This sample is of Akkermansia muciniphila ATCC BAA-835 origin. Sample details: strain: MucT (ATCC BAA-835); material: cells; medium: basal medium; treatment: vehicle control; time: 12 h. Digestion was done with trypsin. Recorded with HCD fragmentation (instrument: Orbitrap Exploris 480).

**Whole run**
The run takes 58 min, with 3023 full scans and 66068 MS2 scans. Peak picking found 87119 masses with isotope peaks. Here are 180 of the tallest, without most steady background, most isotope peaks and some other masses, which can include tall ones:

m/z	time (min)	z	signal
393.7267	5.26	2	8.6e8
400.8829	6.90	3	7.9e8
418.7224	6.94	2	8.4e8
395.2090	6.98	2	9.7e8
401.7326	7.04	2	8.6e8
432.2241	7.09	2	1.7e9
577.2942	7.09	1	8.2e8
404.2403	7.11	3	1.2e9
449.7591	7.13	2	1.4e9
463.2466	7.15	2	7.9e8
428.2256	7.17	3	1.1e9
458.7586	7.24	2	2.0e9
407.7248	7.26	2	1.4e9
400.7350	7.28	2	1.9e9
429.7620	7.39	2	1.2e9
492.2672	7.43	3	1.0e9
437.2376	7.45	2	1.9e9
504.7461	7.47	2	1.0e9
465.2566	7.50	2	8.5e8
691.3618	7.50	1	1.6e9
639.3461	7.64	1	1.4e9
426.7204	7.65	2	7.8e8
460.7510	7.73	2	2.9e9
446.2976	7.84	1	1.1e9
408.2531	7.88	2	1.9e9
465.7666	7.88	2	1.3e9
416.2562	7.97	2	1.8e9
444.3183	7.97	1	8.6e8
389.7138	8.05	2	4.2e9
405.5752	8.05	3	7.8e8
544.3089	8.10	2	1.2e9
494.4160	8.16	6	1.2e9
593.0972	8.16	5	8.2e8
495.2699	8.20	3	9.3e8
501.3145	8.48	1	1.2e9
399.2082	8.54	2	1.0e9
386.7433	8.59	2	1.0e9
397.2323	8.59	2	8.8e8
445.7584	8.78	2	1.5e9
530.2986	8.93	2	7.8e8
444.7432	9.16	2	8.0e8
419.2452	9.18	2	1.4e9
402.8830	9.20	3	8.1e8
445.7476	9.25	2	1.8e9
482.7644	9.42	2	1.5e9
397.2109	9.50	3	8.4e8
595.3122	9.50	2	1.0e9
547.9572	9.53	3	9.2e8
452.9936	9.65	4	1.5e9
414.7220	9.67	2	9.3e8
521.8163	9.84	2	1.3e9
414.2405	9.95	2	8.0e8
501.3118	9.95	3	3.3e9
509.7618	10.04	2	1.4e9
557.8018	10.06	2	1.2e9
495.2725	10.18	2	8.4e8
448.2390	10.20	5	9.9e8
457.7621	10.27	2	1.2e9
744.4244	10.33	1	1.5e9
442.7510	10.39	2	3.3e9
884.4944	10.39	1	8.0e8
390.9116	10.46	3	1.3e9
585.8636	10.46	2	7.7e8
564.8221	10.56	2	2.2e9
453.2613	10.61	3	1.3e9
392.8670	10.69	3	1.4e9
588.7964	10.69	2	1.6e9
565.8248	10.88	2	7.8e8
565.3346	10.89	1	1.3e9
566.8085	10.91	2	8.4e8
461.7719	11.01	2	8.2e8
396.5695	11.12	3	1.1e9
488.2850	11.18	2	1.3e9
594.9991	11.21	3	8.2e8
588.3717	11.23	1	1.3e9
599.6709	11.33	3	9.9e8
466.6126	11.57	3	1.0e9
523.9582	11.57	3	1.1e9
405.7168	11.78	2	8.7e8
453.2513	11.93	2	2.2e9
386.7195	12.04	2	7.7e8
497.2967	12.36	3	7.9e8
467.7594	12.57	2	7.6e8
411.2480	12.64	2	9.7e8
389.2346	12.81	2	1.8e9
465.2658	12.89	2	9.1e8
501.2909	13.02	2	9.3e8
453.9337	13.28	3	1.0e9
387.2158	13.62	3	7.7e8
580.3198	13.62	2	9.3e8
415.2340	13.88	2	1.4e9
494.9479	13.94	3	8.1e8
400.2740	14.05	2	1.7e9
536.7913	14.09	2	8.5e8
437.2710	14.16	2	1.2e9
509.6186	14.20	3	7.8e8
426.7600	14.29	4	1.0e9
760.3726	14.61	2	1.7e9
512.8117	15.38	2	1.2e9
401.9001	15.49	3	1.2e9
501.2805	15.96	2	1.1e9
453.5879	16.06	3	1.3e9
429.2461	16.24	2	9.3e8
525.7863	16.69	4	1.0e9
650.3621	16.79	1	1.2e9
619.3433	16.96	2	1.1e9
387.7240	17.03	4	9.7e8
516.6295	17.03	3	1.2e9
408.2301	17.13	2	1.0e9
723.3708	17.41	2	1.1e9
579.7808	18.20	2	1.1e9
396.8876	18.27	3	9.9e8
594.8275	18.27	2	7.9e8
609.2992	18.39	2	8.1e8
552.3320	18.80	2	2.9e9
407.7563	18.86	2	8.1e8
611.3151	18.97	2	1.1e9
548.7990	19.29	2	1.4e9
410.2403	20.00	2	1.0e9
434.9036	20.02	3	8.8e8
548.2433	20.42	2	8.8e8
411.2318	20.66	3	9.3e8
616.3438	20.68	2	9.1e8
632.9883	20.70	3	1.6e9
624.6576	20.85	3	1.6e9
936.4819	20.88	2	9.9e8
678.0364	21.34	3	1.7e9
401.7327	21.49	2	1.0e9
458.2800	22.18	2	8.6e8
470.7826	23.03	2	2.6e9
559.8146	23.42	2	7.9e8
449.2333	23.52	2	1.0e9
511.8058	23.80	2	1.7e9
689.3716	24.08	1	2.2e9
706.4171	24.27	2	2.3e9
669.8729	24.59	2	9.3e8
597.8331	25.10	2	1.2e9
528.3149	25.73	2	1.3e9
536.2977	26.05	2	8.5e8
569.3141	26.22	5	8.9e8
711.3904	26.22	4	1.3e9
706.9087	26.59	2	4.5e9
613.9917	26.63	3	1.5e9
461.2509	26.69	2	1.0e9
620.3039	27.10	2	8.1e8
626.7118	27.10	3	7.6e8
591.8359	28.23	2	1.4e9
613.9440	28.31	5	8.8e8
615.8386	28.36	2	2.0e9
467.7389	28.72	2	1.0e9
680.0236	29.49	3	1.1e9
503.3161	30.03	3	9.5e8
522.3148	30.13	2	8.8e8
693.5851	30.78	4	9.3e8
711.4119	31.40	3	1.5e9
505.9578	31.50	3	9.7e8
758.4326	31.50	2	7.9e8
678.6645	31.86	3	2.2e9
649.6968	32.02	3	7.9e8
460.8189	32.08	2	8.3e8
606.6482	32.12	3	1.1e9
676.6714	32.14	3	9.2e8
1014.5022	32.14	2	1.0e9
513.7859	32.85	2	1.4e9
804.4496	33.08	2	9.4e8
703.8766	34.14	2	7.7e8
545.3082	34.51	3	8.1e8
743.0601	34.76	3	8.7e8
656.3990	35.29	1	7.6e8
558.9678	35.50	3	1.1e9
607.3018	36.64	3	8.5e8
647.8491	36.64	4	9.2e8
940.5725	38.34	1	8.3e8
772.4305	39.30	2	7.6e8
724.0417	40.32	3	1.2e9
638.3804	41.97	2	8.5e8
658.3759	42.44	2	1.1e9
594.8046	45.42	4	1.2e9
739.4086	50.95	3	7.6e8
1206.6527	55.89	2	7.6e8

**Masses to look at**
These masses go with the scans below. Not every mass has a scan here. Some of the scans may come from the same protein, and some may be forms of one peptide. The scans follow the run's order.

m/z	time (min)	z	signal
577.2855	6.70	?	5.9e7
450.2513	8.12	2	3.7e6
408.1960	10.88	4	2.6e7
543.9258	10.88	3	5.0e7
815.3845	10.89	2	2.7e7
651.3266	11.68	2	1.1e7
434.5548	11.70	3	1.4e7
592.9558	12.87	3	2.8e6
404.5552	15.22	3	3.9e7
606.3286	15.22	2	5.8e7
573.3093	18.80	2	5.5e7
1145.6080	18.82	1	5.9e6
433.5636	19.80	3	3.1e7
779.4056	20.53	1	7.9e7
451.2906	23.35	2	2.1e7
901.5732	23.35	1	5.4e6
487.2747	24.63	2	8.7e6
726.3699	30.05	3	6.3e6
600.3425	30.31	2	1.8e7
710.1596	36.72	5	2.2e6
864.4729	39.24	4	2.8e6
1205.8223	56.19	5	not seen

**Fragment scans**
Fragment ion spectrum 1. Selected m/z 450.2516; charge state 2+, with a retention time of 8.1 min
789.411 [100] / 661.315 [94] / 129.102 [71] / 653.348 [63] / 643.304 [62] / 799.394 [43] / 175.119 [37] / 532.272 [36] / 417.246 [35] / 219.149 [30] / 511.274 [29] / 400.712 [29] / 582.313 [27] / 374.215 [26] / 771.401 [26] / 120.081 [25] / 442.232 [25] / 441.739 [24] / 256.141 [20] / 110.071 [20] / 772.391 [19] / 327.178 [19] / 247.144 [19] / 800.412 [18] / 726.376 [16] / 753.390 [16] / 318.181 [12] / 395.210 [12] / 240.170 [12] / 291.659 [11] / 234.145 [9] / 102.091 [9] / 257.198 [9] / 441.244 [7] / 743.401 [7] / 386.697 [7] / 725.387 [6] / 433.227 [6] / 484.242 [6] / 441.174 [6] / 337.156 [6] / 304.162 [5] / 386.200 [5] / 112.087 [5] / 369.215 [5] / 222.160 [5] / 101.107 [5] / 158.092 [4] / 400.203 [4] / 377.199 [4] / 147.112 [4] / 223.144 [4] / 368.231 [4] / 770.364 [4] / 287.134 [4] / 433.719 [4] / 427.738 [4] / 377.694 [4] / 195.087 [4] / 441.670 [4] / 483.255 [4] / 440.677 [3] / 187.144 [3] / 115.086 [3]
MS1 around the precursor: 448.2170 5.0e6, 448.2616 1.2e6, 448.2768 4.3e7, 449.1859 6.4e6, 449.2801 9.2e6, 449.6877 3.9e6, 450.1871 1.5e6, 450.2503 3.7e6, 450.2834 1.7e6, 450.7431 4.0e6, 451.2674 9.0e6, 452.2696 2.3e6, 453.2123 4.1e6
Putative peptide: VFAAHGAAR [90%]
Peak annotations: Imm-H = 110.071, Imm-R-17 = 112.087, Imm-F = 120.081, y1-17 = 158.092, y1 = 175.119, a2 = 219.149, b2 = 247.144, y5^2+ = 256.141, y6^2+ = 291.659, b3 = 318.181, y7^2+ = 327.178, y4 = 374.215, y8^2+ = 400.712, precursor-18^2+ = 441.244, y5 = 511.274, y6 = 582.313, y7 = 653.348, y8 = 800.412

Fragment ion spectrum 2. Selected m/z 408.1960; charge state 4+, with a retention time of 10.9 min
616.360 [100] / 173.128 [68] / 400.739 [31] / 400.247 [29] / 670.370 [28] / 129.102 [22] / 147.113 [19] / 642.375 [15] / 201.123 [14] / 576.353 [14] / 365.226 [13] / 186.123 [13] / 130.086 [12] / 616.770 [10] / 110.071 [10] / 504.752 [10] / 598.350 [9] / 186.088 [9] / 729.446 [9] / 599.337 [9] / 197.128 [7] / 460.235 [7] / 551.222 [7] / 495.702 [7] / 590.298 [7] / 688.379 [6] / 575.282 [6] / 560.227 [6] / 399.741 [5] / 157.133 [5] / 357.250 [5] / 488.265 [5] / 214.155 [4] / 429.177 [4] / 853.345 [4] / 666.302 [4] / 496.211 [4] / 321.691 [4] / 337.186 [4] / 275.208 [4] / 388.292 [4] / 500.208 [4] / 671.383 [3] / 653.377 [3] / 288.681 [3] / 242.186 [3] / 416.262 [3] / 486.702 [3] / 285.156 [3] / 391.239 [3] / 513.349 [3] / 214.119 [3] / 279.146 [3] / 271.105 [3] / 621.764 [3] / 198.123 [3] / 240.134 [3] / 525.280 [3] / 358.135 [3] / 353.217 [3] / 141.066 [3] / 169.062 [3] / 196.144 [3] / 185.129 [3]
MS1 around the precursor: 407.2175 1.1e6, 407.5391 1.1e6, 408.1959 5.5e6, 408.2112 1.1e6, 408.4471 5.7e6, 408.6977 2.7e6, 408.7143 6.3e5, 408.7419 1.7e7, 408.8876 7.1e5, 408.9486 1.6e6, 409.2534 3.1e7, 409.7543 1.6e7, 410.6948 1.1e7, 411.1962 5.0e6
Putative peptide: IANVIEHTDHAASHD [90%]
Peak annotations: Imm-H = 110.071, a2 = 157.133, b2 = 185.129, y2 = 271.105, y3 = 358.135, y4 = 429.177, y9-18^2+ = 486.702, y9^2+ = 495.702, y5 = 500.208, y10-18^2+ = 551.222, y10^2+ = 560.227, y11^2+ = 616.770, y12^2+ = 666.302, y8 = 853.345

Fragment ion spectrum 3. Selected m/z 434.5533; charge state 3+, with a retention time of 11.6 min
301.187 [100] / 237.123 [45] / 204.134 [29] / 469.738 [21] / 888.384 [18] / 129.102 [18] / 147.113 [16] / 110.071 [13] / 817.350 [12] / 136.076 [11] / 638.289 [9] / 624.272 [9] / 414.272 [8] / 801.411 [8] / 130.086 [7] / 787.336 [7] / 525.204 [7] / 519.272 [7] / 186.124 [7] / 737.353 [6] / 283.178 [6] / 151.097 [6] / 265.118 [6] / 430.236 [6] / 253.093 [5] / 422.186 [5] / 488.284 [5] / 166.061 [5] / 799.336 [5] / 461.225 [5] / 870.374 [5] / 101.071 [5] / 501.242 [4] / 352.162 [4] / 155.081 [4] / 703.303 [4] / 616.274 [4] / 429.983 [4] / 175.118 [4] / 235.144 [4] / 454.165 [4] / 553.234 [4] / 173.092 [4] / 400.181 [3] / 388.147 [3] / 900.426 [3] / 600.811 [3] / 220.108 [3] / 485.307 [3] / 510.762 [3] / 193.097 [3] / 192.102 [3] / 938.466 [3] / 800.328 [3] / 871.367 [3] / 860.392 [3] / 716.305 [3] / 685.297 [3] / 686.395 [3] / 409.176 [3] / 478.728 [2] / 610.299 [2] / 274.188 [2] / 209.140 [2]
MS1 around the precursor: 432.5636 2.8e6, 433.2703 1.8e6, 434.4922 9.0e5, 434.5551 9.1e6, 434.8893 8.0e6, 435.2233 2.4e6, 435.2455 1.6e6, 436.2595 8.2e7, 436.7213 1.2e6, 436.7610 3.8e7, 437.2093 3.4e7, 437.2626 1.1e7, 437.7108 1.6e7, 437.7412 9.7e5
Putative peptide: TYVHDSNALPGK [99%]
Peak annotations: Imm-H = 110.071, y1-18 = 129.102, y1-17 = 130.086, Imm-Y = 136.076, y1 = 147.113, y3^2+ = 151.097, int(PG) = 155.081, y2-18 = 186.124, y2 = 204.134, a2 = 237.123, int(HD) = 253.093, b2 = 265.118, y3-18 = 283.178, y3 = 301.187, int(VHD) = 352.162, int(DSNA) = 388.147, b7^2+ = 409.176, y4 = 414.272, int(HDSN) = 454.165, y9-17^2+ = 461.225, y9^2+ = 469.738, y5 = 485.307, b4 = 501.242, y10-17^2+ = 510.762, y10^2+ = 519.272, y11^2+ = 600.811, b5 = 616.274, b6-18 = 685.297, b6 = 703.303, b7-18 = 799.336, b7-17 = 800.328, y8 = 801.411, b7 = 817.350, a8 = 860.392, b8-18 = 870.374, b8-17 = 871.367, b8 = 888.384, y9 = 938.466

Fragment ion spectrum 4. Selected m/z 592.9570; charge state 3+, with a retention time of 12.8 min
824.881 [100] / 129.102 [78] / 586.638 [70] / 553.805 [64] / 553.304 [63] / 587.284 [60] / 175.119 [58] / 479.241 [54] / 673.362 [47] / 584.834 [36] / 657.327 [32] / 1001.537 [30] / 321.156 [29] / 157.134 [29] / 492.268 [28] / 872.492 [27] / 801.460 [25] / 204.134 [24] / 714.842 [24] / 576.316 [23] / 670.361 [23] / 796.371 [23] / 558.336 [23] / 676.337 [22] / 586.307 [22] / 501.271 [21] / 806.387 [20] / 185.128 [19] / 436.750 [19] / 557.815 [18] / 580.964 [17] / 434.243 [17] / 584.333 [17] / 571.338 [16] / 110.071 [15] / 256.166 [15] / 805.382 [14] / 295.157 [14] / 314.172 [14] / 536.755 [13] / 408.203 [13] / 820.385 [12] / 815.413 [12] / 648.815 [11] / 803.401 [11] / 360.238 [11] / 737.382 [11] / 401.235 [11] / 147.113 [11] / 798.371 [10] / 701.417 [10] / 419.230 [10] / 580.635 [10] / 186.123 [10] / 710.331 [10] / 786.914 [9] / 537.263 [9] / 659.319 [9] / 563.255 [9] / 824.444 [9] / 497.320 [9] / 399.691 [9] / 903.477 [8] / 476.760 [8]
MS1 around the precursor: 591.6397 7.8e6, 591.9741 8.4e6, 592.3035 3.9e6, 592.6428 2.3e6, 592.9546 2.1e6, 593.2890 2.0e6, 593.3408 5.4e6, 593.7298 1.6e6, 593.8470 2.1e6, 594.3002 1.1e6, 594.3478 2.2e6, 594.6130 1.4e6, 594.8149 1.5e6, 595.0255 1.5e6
Putative peptide: none found
Some peaks fit a peptide that may have been co-isolated: AIEAKDGAALRA, 2+, precursor 593.33. Ions: b2 = 185.128, b3 = 314.172, y6 = 558.336, y7 = 673.362, y8 = 801.460, y9 = 872.492, y10 = 1001.537

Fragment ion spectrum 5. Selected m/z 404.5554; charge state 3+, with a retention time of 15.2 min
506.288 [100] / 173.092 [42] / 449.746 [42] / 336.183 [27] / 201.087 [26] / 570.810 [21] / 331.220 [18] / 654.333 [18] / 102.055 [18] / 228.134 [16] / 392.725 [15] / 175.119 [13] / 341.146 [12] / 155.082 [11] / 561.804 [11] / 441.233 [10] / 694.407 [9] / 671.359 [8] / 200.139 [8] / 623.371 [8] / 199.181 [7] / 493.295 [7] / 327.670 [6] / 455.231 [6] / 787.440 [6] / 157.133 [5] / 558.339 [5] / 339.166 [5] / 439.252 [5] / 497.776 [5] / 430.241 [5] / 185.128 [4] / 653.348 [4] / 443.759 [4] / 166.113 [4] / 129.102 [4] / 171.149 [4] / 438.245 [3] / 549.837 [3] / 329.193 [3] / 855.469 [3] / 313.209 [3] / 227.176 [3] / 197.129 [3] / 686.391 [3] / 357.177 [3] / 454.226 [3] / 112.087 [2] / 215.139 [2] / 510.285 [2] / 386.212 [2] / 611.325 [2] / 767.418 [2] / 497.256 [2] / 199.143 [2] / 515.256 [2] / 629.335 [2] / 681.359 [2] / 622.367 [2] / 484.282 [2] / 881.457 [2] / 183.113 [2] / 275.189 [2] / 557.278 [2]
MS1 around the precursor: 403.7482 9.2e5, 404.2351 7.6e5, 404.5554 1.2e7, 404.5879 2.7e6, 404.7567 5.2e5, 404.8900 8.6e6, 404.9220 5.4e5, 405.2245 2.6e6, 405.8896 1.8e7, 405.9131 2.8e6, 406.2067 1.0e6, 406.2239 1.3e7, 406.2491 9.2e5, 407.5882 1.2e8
Putative peptide: AELNLPQDRR [99%]
Peak annotations: Imm-E = 102.055, Imm-R-17 = 112.087, y2^2+ = 166.113, a2 = 173.092, y1 = 175.119, int(LN-28) = 200.139, b2 = 201.087, int(LN) = 228.134, y2-18 = 313.209, y5-17^2+ = 327.670, y2 = 331.220, y5^2+ = 336.183, int(ELN-18) = 339.166, int(PQD) = 341.146, int(ELN) = 357.177, y6^2+ = 392.725, y7-17^2+ = 441.233, y7^2+ = 449.746, y8-17^2+ = 497.776, y8^2+ = 506.288, y4-17 = 557.278, y9-18^2+ = 561.804, y9^2+ = 570.810, y5-18 = 653.348, y5-17 = 654.333, y5 = 671.359, y6-17 = 767.418, y7-17 = 881.457

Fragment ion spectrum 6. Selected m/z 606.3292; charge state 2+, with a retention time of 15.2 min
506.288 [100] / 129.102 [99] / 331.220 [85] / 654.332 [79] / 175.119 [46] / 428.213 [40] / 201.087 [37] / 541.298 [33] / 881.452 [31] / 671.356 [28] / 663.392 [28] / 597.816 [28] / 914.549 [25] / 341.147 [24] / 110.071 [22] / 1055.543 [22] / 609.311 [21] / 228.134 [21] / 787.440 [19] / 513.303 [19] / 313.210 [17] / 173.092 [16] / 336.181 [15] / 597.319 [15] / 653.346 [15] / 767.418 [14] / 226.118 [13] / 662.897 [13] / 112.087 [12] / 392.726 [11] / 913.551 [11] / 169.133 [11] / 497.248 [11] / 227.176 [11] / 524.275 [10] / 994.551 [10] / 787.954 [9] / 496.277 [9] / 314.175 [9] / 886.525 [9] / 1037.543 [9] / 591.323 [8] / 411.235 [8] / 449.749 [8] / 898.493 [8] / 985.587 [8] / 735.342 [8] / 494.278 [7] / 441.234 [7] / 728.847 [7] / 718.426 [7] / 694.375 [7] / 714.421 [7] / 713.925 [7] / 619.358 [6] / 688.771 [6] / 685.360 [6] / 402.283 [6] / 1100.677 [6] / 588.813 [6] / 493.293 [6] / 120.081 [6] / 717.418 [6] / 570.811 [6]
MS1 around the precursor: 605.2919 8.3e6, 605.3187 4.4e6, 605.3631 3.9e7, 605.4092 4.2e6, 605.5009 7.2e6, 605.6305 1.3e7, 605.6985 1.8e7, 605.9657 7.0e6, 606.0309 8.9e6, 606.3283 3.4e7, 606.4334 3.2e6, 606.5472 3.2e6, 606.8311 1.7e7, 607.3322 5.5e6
Same neutral mass as scan 5, at another charge and at about the same time. Recurring here: that scan's y1, y2, y5, y5^2+, y6^2+, y7^2+, y8^2+ and y9^2+.
Putative peptide: AELNLPQDRR [99%]
Peak annotations: Imm-R-17 = 112.087, a2 = 173.092, y1 = 175.119, b2 = 201.087, int(PQ) = 226.118, int(LN) = 228.134, y2-18 = 313.210, b3 = 314.175, y2 = 331.220, y5^2+ = 336.181, int(PQD) = 341.147, y6^2+ = 392.726, b4 = 428.213, y7-17^2+ = 441.234, y7^2+ = 449.749, int(PQDR) = 497.248, y8^2+ = 506.288, a5 = 513.303, b5-17 = 524.275, b5 = 541.298, y9^2+ = 570.811, precursor-18^2+ = 597.319, precursor-17^2+ = 597.816, y5-18 = 653.346, y5-17 = 654.332, y5 = 671.356, y6-17 = 767.418, y7 = 898.493, y8-17 = 994.551, b9 = 1037.543

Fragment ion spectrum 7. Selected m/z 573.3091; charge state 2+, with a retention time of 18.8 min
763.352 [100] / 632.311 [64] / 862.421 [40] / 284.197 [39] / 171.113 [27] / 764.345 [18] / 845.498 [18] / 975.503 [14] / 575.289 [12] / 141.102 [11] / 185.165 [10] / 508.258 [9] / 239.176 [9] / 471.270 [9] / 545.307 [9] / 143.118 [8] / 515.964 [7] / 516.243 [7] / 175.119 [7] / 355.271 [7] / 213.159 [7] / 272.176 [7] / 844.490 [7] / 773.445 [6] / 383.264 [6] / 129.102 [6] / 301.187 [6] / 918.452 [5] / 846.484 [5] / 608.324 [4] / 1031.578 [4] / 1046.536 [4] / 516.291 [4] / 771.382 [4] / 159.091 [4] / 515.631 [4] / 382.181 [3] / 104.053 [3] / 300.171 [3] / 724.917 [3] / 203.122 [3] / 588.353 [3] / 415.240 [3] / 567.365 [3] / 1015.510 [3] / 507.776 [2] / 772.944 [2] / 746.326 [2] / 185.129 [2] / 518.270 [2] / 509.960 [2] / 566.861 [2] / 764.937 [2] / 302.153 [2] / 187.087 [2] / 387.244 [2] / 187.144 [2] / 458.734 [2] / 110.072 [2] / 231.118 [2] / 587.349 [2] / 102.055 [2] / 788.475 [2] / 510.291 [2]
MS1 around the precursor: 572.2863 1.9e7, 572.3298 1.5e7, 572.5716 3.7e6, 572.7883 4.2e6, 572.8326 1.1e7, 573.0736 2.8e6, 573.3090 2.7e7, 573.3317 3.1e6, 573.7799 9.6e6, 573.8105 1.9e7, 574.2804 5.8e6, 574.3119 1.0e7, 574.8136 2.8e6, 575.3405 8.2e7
Putative peptide: VALVMGGSQGAR [99%]
Peak annotations: Imm-M = 104.053, a2 = 143.118, b2 = 171.113, y1 = 175.119, int(AL) = 185.129, int(LV-28) = 185.165, int(VM-28) = 203.122, int(LV) = 213.159, int(VM) = 231.118, b3 = 284.197, a4 = 355.271, y8^2+ = 382.181, b4 = 383.264, int(ALVM) = 415.240, y5 = 518.270, y6 = 575.289, y7 = 632.311, y8-17 = 746.326, y8 = 763.352, y9 = 862.421, y10 = 975.503, y11 = 1046.536
Another precursor seems to contribute: MPFYHPAQR, 2+, precursor 573.78. Ions: y4 = 471.270, y5 = 608.324, y7 = 918.452, y8 = 1015.510

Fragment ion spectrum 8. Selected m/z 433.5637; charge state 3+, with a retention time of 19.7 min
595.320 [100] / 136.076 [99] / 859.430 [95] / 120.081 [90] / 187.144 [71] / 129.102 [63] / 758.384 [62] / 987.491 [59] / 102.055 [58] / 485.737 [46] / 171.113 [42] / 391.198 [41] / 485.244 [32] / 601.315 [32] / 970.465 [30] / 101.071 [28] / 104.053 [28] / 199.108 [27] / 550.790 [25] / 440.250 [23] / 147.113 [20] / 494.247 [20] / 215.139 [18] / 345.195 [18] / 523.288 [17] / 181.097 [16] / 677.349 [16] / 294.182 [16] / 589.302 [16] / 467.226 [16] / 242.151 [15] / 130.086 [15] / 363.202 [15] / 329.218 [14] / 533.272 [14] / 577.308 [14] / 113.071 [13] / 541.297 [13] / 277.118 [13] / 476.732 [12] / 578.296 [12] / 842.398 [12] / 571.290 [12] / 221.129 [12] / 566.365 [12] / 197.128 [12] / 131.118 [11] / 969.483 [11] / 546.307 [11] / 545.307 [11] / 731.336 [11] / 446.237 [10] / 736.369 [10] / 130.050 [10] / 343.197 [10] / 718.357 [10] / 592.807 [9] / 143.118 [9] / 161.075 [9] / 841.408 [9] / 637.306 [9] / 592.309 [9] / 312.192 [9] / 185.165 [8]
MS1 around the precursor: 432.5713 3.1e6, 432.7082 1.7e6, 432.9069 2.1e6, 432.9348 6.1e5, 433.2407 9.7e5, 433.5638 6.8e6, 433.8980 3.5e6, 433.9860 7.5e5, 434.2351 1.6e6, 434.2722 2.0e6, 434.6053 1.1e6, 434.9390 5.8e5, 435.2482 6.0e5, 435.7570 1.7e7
Putative peptide: LPTGASGNSEPLR [25%]; alternatively IQKPSETGYFK via the M+1 peak [10%]
More than one sequence is compatible with the scan.
Peak annotations, taking the likeliest candidate: Imm-E = 102.055, b3-18 = 294.182, b3 = 312.192, b5 = 440.250, y10-18^2+ = 485.244, y10-17^2+ = 485.737, y10^2+ = 494.247, y8-18 = 841.408, y8-17 = 842.398, y8 = 859.430, y10-18 = 969.483, y10-17 = 970.465, y10 = 987.491

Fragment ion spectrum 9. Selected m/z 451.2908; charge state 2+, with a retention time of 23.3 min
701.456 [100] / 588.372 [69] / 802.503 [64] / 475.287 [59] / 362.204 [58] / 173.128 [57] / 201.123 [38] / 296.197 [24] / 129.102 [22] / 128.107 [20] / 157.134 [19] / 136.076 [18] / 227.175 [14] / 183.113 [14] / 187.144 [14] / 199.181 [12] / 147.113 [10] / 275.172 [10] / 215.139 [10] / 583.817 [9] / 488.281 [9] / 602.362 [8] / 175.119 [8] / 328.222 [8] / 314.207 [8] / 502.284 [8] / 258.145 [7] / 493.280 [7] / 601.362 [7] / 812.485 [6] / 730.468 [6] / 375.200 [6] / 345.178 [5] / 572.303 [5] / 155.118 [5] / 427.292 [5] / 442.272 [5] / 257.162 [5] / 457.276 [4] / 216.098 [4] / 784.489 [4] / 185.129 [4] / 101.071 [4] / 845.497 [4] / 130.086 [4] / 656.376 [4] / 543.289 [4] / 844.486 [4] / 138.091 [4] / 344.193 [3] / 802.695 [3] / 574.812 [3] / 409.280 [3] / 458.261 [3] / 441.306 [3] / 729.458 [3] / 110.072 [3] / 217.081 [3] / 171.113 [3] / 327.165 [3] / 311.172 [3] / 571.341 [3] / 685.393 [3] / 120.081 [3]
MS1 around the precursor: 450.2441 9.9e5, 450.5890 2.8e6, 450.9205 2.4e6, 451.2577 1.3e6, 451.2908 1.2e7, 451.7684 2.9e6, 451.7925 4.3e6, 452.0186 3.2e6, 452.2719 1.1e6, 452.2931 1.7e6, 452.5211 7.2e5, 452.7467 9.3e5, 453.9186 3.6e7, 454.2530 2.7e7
Putative peptide: VTLLISQK [99%]
Peak annotations: Imm-Q = 101.071, y1-18 = 129.102, y1-17 = 130.086, y1 = 147.113, a2 = 173.128, b2-18 = 183.113, int(TL-28) = 187.144, int(LL-28) = 199.181, b2 = 201.123, int(TL) = 215.139, int(SQ) = 216.098, int(LL) = 227.175, y2-18 = 257.162, y2-17 = 258.145, y2 = 275.172, b3-18 = 296.197, b3 = 314.207, int(TLL) = 328.222, y3-18 = 344.193, y3-17 = 345.178, y3 = 362.204, b4-18 = 409.280, b4 = 427.292, int(TLLI) = 441.306, y4-18 = 457.276, y4-17 = 458.261, y4 = 475.287, y5-17 = 571.341, y5 = 588.372, y6 = 701.456, y7-18 = 784.489, y7 = 802.503

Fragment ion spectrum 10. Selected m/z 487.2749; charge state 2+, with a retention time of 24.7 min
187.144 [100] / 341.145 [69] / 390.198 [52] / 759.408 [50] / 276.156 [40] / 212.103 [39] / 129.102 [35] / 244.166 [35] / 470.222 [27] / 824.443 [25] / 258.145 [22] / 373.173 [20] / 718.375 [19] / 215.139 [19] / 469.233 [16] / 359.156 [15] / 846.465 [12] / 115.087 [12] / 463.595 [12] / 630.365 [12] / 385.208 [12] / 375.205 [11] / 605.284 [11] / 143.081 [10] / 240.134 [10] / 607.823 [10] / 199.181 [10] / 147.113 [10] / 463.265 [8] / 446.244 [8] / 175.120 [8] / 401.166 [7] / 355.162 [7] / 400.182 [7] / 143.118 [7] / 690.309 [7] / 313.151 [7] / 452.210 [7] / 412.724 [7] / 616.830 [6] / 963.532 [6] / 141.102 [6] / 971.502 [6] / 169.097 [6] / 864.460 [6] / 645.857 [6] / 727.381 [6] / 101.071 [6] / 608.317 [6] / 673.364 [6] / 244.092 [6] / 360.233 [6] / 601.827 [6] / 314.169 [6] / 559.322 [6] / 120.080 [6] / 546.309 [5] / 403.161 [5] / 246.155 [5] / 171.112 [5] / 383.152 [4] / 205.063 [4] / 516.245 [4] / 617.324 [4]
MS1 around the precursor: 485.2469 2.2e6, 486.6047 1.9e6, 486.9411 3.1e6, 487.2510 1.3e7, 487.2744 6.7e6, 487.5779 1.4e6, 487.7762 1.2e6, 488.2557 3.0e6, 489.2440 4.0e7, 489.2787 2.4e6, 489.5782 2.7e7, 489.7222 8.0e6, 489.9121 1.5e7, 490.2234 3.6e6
Putative peptide: TIEAIAMPK [99%]
Peak annotations: y1-18 = 129.102, y1 = 147.113, a2 = 187.144, b2 = 215.139, y2 = 244.166, int(IEA) = 314.169, y3 = 375.205, int(EAIA) = 385.208, y4 = 446.244, y5 = 559.322, y6 = 630.365, y7 = 759.408

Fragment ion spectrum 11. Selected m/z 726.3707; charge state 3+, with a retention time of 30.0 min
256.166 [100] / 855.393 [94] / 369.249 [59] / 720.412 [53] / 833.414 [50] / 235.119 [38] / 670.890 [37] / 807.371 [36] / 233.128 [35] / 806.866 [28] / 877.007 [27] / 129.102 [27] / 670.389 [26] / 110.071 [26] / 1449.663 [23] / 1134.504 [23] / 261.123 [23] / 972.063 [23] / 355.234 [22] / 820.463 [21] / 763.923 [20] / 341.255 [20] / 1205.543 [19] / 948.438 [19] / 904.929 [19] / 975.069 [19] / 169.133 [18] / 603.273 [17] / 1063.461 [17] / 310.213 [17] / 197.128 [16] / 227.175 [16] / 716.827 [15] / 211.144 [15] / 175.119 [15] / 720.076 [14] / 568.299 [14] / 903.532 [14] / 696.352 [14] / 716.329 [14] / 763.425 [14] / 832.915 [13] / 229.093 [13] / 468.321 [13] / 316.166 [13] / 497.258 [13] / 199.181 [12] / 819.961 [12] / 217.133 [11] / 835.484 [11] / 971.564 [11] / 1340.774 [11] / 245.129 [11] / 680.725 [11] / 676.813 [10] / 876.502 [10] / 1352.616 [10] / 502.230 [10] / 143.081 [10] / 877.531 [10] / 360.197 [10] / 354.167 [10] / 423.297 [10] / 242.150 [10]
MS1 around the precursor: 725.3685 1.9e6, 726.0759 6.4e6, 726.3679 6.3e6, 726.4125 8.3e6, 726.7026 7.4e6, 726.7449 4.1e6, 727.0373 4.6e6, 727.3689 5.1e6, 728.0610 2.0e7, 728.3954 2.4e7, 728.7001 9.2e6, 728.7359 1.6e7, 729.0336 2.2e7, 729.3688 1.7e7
Putative peptide: AALLVPYPFAADDHQAHNAR [99%]
Peak annotations: Imm-H = 110.071, b2 = 143.081, int(VP-28) = 169.133, y1 = 175.119, int(VP) = 197.128, int(LL-28) = 199.181, int(PF-28) = 217.133, int(LL) = 227.175, int(PY-28) = 233.128, int(PF) = 245.129, b3 = 256.166, int(PY) = 261.123, int(LVP) = 310.213, int(PFA) = 316.166, a4 = 341.255, y3 = 360.197, b4 = 369.249, int(LLVP) = 423.297, b5 = 468.321, y4 = 497.258, int(PFAAD) = 502.230, y5 = 568.299, y11^2+ = 603.273, y12^2+ = 676.813, y6 = 696.352, y13-18^2+ = 716.329, y13-17^2+ = 716.827, y14^2+ = 806.866, y14^2+ isotope = 807.371, y7 = 833.414, y15^2+ = 855.393, y16^2+ = 904.929, y8 = 948.438, y9 = 1063.461, y10 = 1134.504, y11 = 1205.543, y12 = 1352.616, y13 = 1449.663

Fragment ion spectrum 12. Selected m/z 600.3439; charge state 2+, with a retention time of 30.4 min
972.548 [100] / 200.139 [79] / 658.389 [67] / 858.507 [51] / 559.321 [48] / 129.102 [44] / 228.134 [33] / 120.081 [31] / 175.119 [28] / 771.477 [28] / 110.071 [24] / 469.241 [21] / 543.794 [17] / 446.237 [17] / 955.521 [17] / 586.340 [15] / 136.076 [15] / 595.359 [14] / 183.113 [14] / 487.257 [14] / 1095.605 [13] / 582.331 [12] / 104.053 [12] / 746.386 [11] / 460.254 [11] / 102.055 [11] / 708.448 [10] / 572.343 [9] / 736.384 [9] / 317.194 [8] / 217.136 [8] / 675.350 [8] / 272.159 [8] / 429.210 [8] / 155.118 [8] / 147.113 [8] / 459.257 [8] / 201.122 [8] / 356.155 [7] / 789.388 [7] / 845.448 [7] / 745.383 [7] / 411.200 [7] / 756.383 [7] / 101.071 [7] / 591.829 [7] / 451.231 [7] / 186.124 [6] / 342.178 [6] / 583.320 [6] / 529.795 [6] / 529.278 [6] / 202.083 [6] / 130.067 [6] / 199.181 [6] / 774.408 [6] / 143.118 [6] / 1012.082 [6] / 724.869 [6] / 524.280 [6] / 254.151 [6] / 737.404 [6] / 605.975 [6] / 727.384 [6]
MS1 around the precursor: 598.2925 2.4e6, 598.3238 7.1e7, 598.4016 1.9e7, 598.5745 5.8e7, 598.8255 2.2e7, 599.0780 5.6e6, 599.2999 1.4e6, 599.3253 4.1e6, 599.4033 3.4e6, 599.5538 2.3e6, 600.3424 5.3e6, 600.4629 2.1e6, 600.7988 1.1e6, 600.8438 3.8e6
Putative peptide: NLNSLVIEAAR [99%]
Peak annotations: Imm-E = 102.055, y1 = 175.119, int(SL-18) = 183.113, a2 = 200.139, int(SL) = 201.122, int(NS) = 202.083, b2 = 228.134, y3 = 317.194, b3 = 342.178, b4-18 = 411.200, b4 = 429.210, y4 = 446.237, b5-18 = 524.280, y5 = 559.321, precursor-17^2+ = 591.829, y6 = 658.389, y7 = 771.477, y8 = 858.507, y9-17 = 955.521, y9 = 972.548

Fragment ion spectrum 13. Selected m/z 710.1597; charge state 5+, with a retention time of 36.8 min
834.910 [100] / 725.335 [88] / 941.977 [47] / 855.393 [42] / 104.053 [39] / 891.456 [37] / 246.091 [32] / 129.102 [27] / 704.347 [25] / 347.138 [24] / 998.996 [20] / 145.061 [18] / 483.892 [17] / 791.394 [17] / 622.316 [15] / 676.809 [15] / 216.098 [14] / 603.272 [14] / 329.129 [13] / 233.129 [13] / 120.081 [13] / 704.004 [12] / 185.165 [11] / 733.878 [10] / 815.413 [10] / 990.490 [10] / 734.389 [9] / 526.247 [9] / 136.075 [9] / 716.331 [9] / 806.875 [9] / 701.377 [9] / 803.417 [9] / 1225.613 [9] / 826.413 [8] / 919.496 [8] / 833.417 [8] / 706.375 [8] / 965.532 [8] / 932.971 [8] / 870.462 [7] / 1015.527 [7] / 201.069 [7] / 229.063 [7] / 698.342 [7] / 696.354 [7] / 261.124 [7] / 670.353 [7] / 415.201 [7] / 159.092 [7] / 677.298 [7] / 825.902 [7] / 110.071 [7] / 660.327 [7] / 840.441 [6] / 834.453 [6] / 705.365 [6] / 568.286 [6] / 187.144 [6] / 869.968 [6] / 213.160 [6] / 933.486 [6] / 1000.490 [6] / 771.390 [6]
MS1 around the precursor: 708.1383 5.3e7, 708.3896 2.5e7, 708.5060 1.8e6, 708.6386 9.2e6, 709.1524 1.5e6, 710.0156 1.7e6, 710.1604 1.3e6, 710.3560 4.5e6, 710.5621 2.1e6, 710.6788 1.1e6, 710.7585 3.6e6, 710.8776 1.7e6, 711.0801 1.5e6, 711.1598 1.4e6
Compared with scan 11, this peptide measures about 1369.67 Da heavier. The peaks in common include that scan's y6, y7, y11^2+, y12^2+ and y15^2+.
Putative peptide: SGASSLTELAHMGKAALLVPYPFAADDHQAHNAR [90%]
Peak annotations: Imm-M = 104.053, Imm-H = 110.071, Imm-F = 120.081, Imm-Y = 136.075, b2 = 145.061, b3 = 216.098, y13^3+ = 483.892, y11^2+ = 603.272, y12^2+ = 676.809, y6 = 696.354, y13-18^2+ = 716.331, y13^2+ = 725.335, y7 = 833.417, y15^2+ = 855.393, b18^2+ = 869.968, b18^2+ isotope = 870.462, b19^2+ = 919.496

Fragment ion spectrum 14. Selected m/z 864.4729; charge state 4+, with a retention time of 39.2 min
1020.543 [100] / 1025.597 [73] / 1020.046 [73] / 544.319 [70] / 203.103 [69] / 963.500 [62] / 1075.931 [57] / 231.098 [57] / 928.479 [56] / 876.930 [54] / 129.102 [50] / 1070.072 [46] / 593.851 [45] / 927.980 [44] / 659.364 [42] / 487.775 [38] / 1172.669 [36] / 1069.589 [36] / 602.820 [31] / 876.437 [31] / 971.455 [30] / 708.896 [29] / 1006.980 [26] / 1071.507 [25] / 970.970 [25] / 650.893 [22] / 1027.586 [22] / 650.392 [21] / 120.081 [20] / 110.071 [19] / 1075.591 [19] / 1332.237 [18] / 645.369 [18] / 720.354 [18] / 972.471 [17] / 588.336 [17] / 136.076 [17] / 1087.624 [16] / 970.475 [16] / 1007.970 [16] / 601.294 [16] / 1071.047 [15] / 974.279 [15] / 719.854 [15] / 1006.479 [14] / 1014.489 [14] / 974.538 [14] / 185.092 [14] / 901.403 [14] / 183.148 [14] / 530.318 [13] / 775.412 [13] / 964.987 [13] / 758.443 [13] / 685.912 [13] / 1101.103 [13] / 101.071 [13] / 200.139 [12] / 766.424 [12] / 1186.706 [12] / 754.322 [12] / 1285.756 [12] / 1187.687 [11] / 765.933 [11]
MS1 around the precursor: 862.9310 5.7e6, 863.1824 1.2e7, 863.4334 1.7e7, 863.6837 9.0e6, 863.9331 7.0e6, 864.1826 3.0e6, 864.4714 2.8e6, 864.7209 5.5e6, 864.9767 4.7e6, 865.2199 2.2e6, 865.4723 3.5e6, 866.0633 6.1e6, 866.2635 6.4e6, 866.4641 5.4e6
Putative peptide: TEPSLKHPSLNIVIACGGTGGHLFPGIAVAQELK [90%]
Peak annotations: Imm-Q = 101.071, Imm-H = 110.071, Imm-F = 120.081, y1-18 = 129.102, a2 = 203.103, b2 = 231.098, y5 = 588.336, b11^2+ = 602.820, b12^2+ = 659.364, b13^2+ = 708.896, y7 = 758.443, b7-18 = 775.412, y19^2+ = 927.980, y19^2+ isotope = 928.479, y20^2+ = 963.500, y21^2+ = 1020.046, y21^2+ isotope = 1020.543, y10 = 1025.597, y22^2+ = 1069.589, y32^3+ = 1075.591, y32^3+ isotope = 1075.931, y11 = 1172.669, y12 = 1285.756

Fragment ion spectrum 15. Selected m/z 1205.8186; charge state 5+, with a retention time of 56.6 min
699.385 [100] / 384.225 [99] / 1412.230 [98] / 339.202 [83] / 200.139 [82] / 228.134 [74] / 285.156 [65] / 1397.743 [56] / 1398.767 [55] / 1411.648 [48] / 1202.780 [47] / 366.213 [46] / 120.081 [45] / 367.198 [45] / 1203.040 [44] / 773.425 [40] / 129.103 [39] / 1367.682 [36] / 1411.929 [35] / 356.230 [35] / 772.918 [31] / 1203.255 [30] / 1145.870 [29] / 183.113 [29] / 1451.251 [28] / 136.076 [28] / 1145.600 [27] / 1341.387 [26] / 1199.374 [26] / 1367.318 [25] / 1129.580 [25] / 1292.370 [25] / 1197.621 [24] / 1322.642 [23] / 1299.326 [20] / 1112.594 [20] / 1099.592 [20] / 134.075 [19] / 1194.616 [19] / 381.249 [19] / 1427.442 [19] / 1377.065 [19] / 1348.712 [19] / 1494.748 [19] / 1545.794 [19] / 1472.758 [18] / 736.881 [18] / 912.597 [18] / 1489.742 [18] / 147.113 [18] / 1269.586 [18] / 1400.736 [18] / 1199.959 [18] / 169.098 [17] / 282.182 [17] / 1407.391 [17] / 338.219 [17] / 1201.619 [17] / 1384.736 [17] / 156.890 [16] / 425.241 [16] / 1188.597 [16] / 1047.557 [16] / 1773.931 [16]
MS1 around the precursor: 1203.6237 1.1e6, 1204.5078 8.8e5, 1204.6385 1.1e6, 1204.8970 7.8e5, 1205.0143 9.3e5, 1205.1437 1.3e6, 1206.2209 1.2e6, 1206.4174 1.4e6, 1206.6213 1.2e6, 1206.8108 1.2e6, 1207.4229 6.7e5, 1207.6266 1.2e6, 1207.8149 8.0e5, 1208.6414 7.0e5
Putative peptide: unassigned

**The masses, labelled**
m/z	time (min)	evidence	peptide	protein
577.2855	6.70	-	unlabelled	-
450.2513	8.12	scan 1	VFAAHGAAR	murG
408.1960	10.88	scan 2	IANVIEHTDHAASHD	murG
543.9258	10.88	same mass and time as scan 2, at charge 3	IANVIEHTDHAASHD	murG
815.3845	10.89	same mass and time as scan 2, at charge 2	IANVIEHTDHAASHD	murG
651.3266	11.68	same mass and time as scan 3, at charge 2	TYVHDSNALPGK	murG
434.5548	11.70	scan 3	TYVHDSNALPGK	murG
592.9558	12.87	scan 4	unlabelled	-
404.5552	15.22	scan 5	AELNLPQDRR	murG
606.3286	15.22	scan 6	AELNLPQDRR	murG
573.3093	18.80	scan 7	VALVMGGSQGAR	murG
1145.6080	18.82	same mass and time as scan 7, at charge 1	VALVMGGSQGAR	murG
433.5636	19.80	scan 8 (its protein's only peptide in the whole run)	LPTGASGNSEPLR (only a guess)	Uncharacterized protein (A0AAP8NKC3), if the peptide is right (rests on one peptide)
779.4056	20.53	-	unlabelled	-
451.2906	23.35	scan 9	VTLLISQK	murG
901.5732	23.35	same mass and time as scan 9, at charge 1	VTLLISQK	murG
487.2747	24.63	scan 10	TIEAIAMPK	murG
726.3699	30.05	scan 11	AALLVPYPFAADDHQAHNAR	murG
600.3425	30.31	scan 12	NLNSLVIEAAR	murG
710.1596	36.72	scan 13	SGASSLTELAHMGKAALLVPYPFAADDHQAHNAR	murG
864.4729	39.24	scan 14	TEPSLKHPSLNIVIACGGTGGHLFPGIAVAQELK	murG
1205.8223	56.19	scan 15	unlabelled	-

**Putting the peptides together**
- Scans 1, 2, 3, 5, 6, 7, 9, 10, 11, 12, 13 and 14: 11 peptides of UDP-N-acetylglucosamine--N-acetylmuramyl-(pentapeptide) pyrophosphoryl-undecaprenol N-acetylglucosamine transferase (murG, B2UPW1). These scans cover residues 2-35, 41-48, 65-73, 127-138, 188-220, 273-315 and 360-374 of its 374 residues.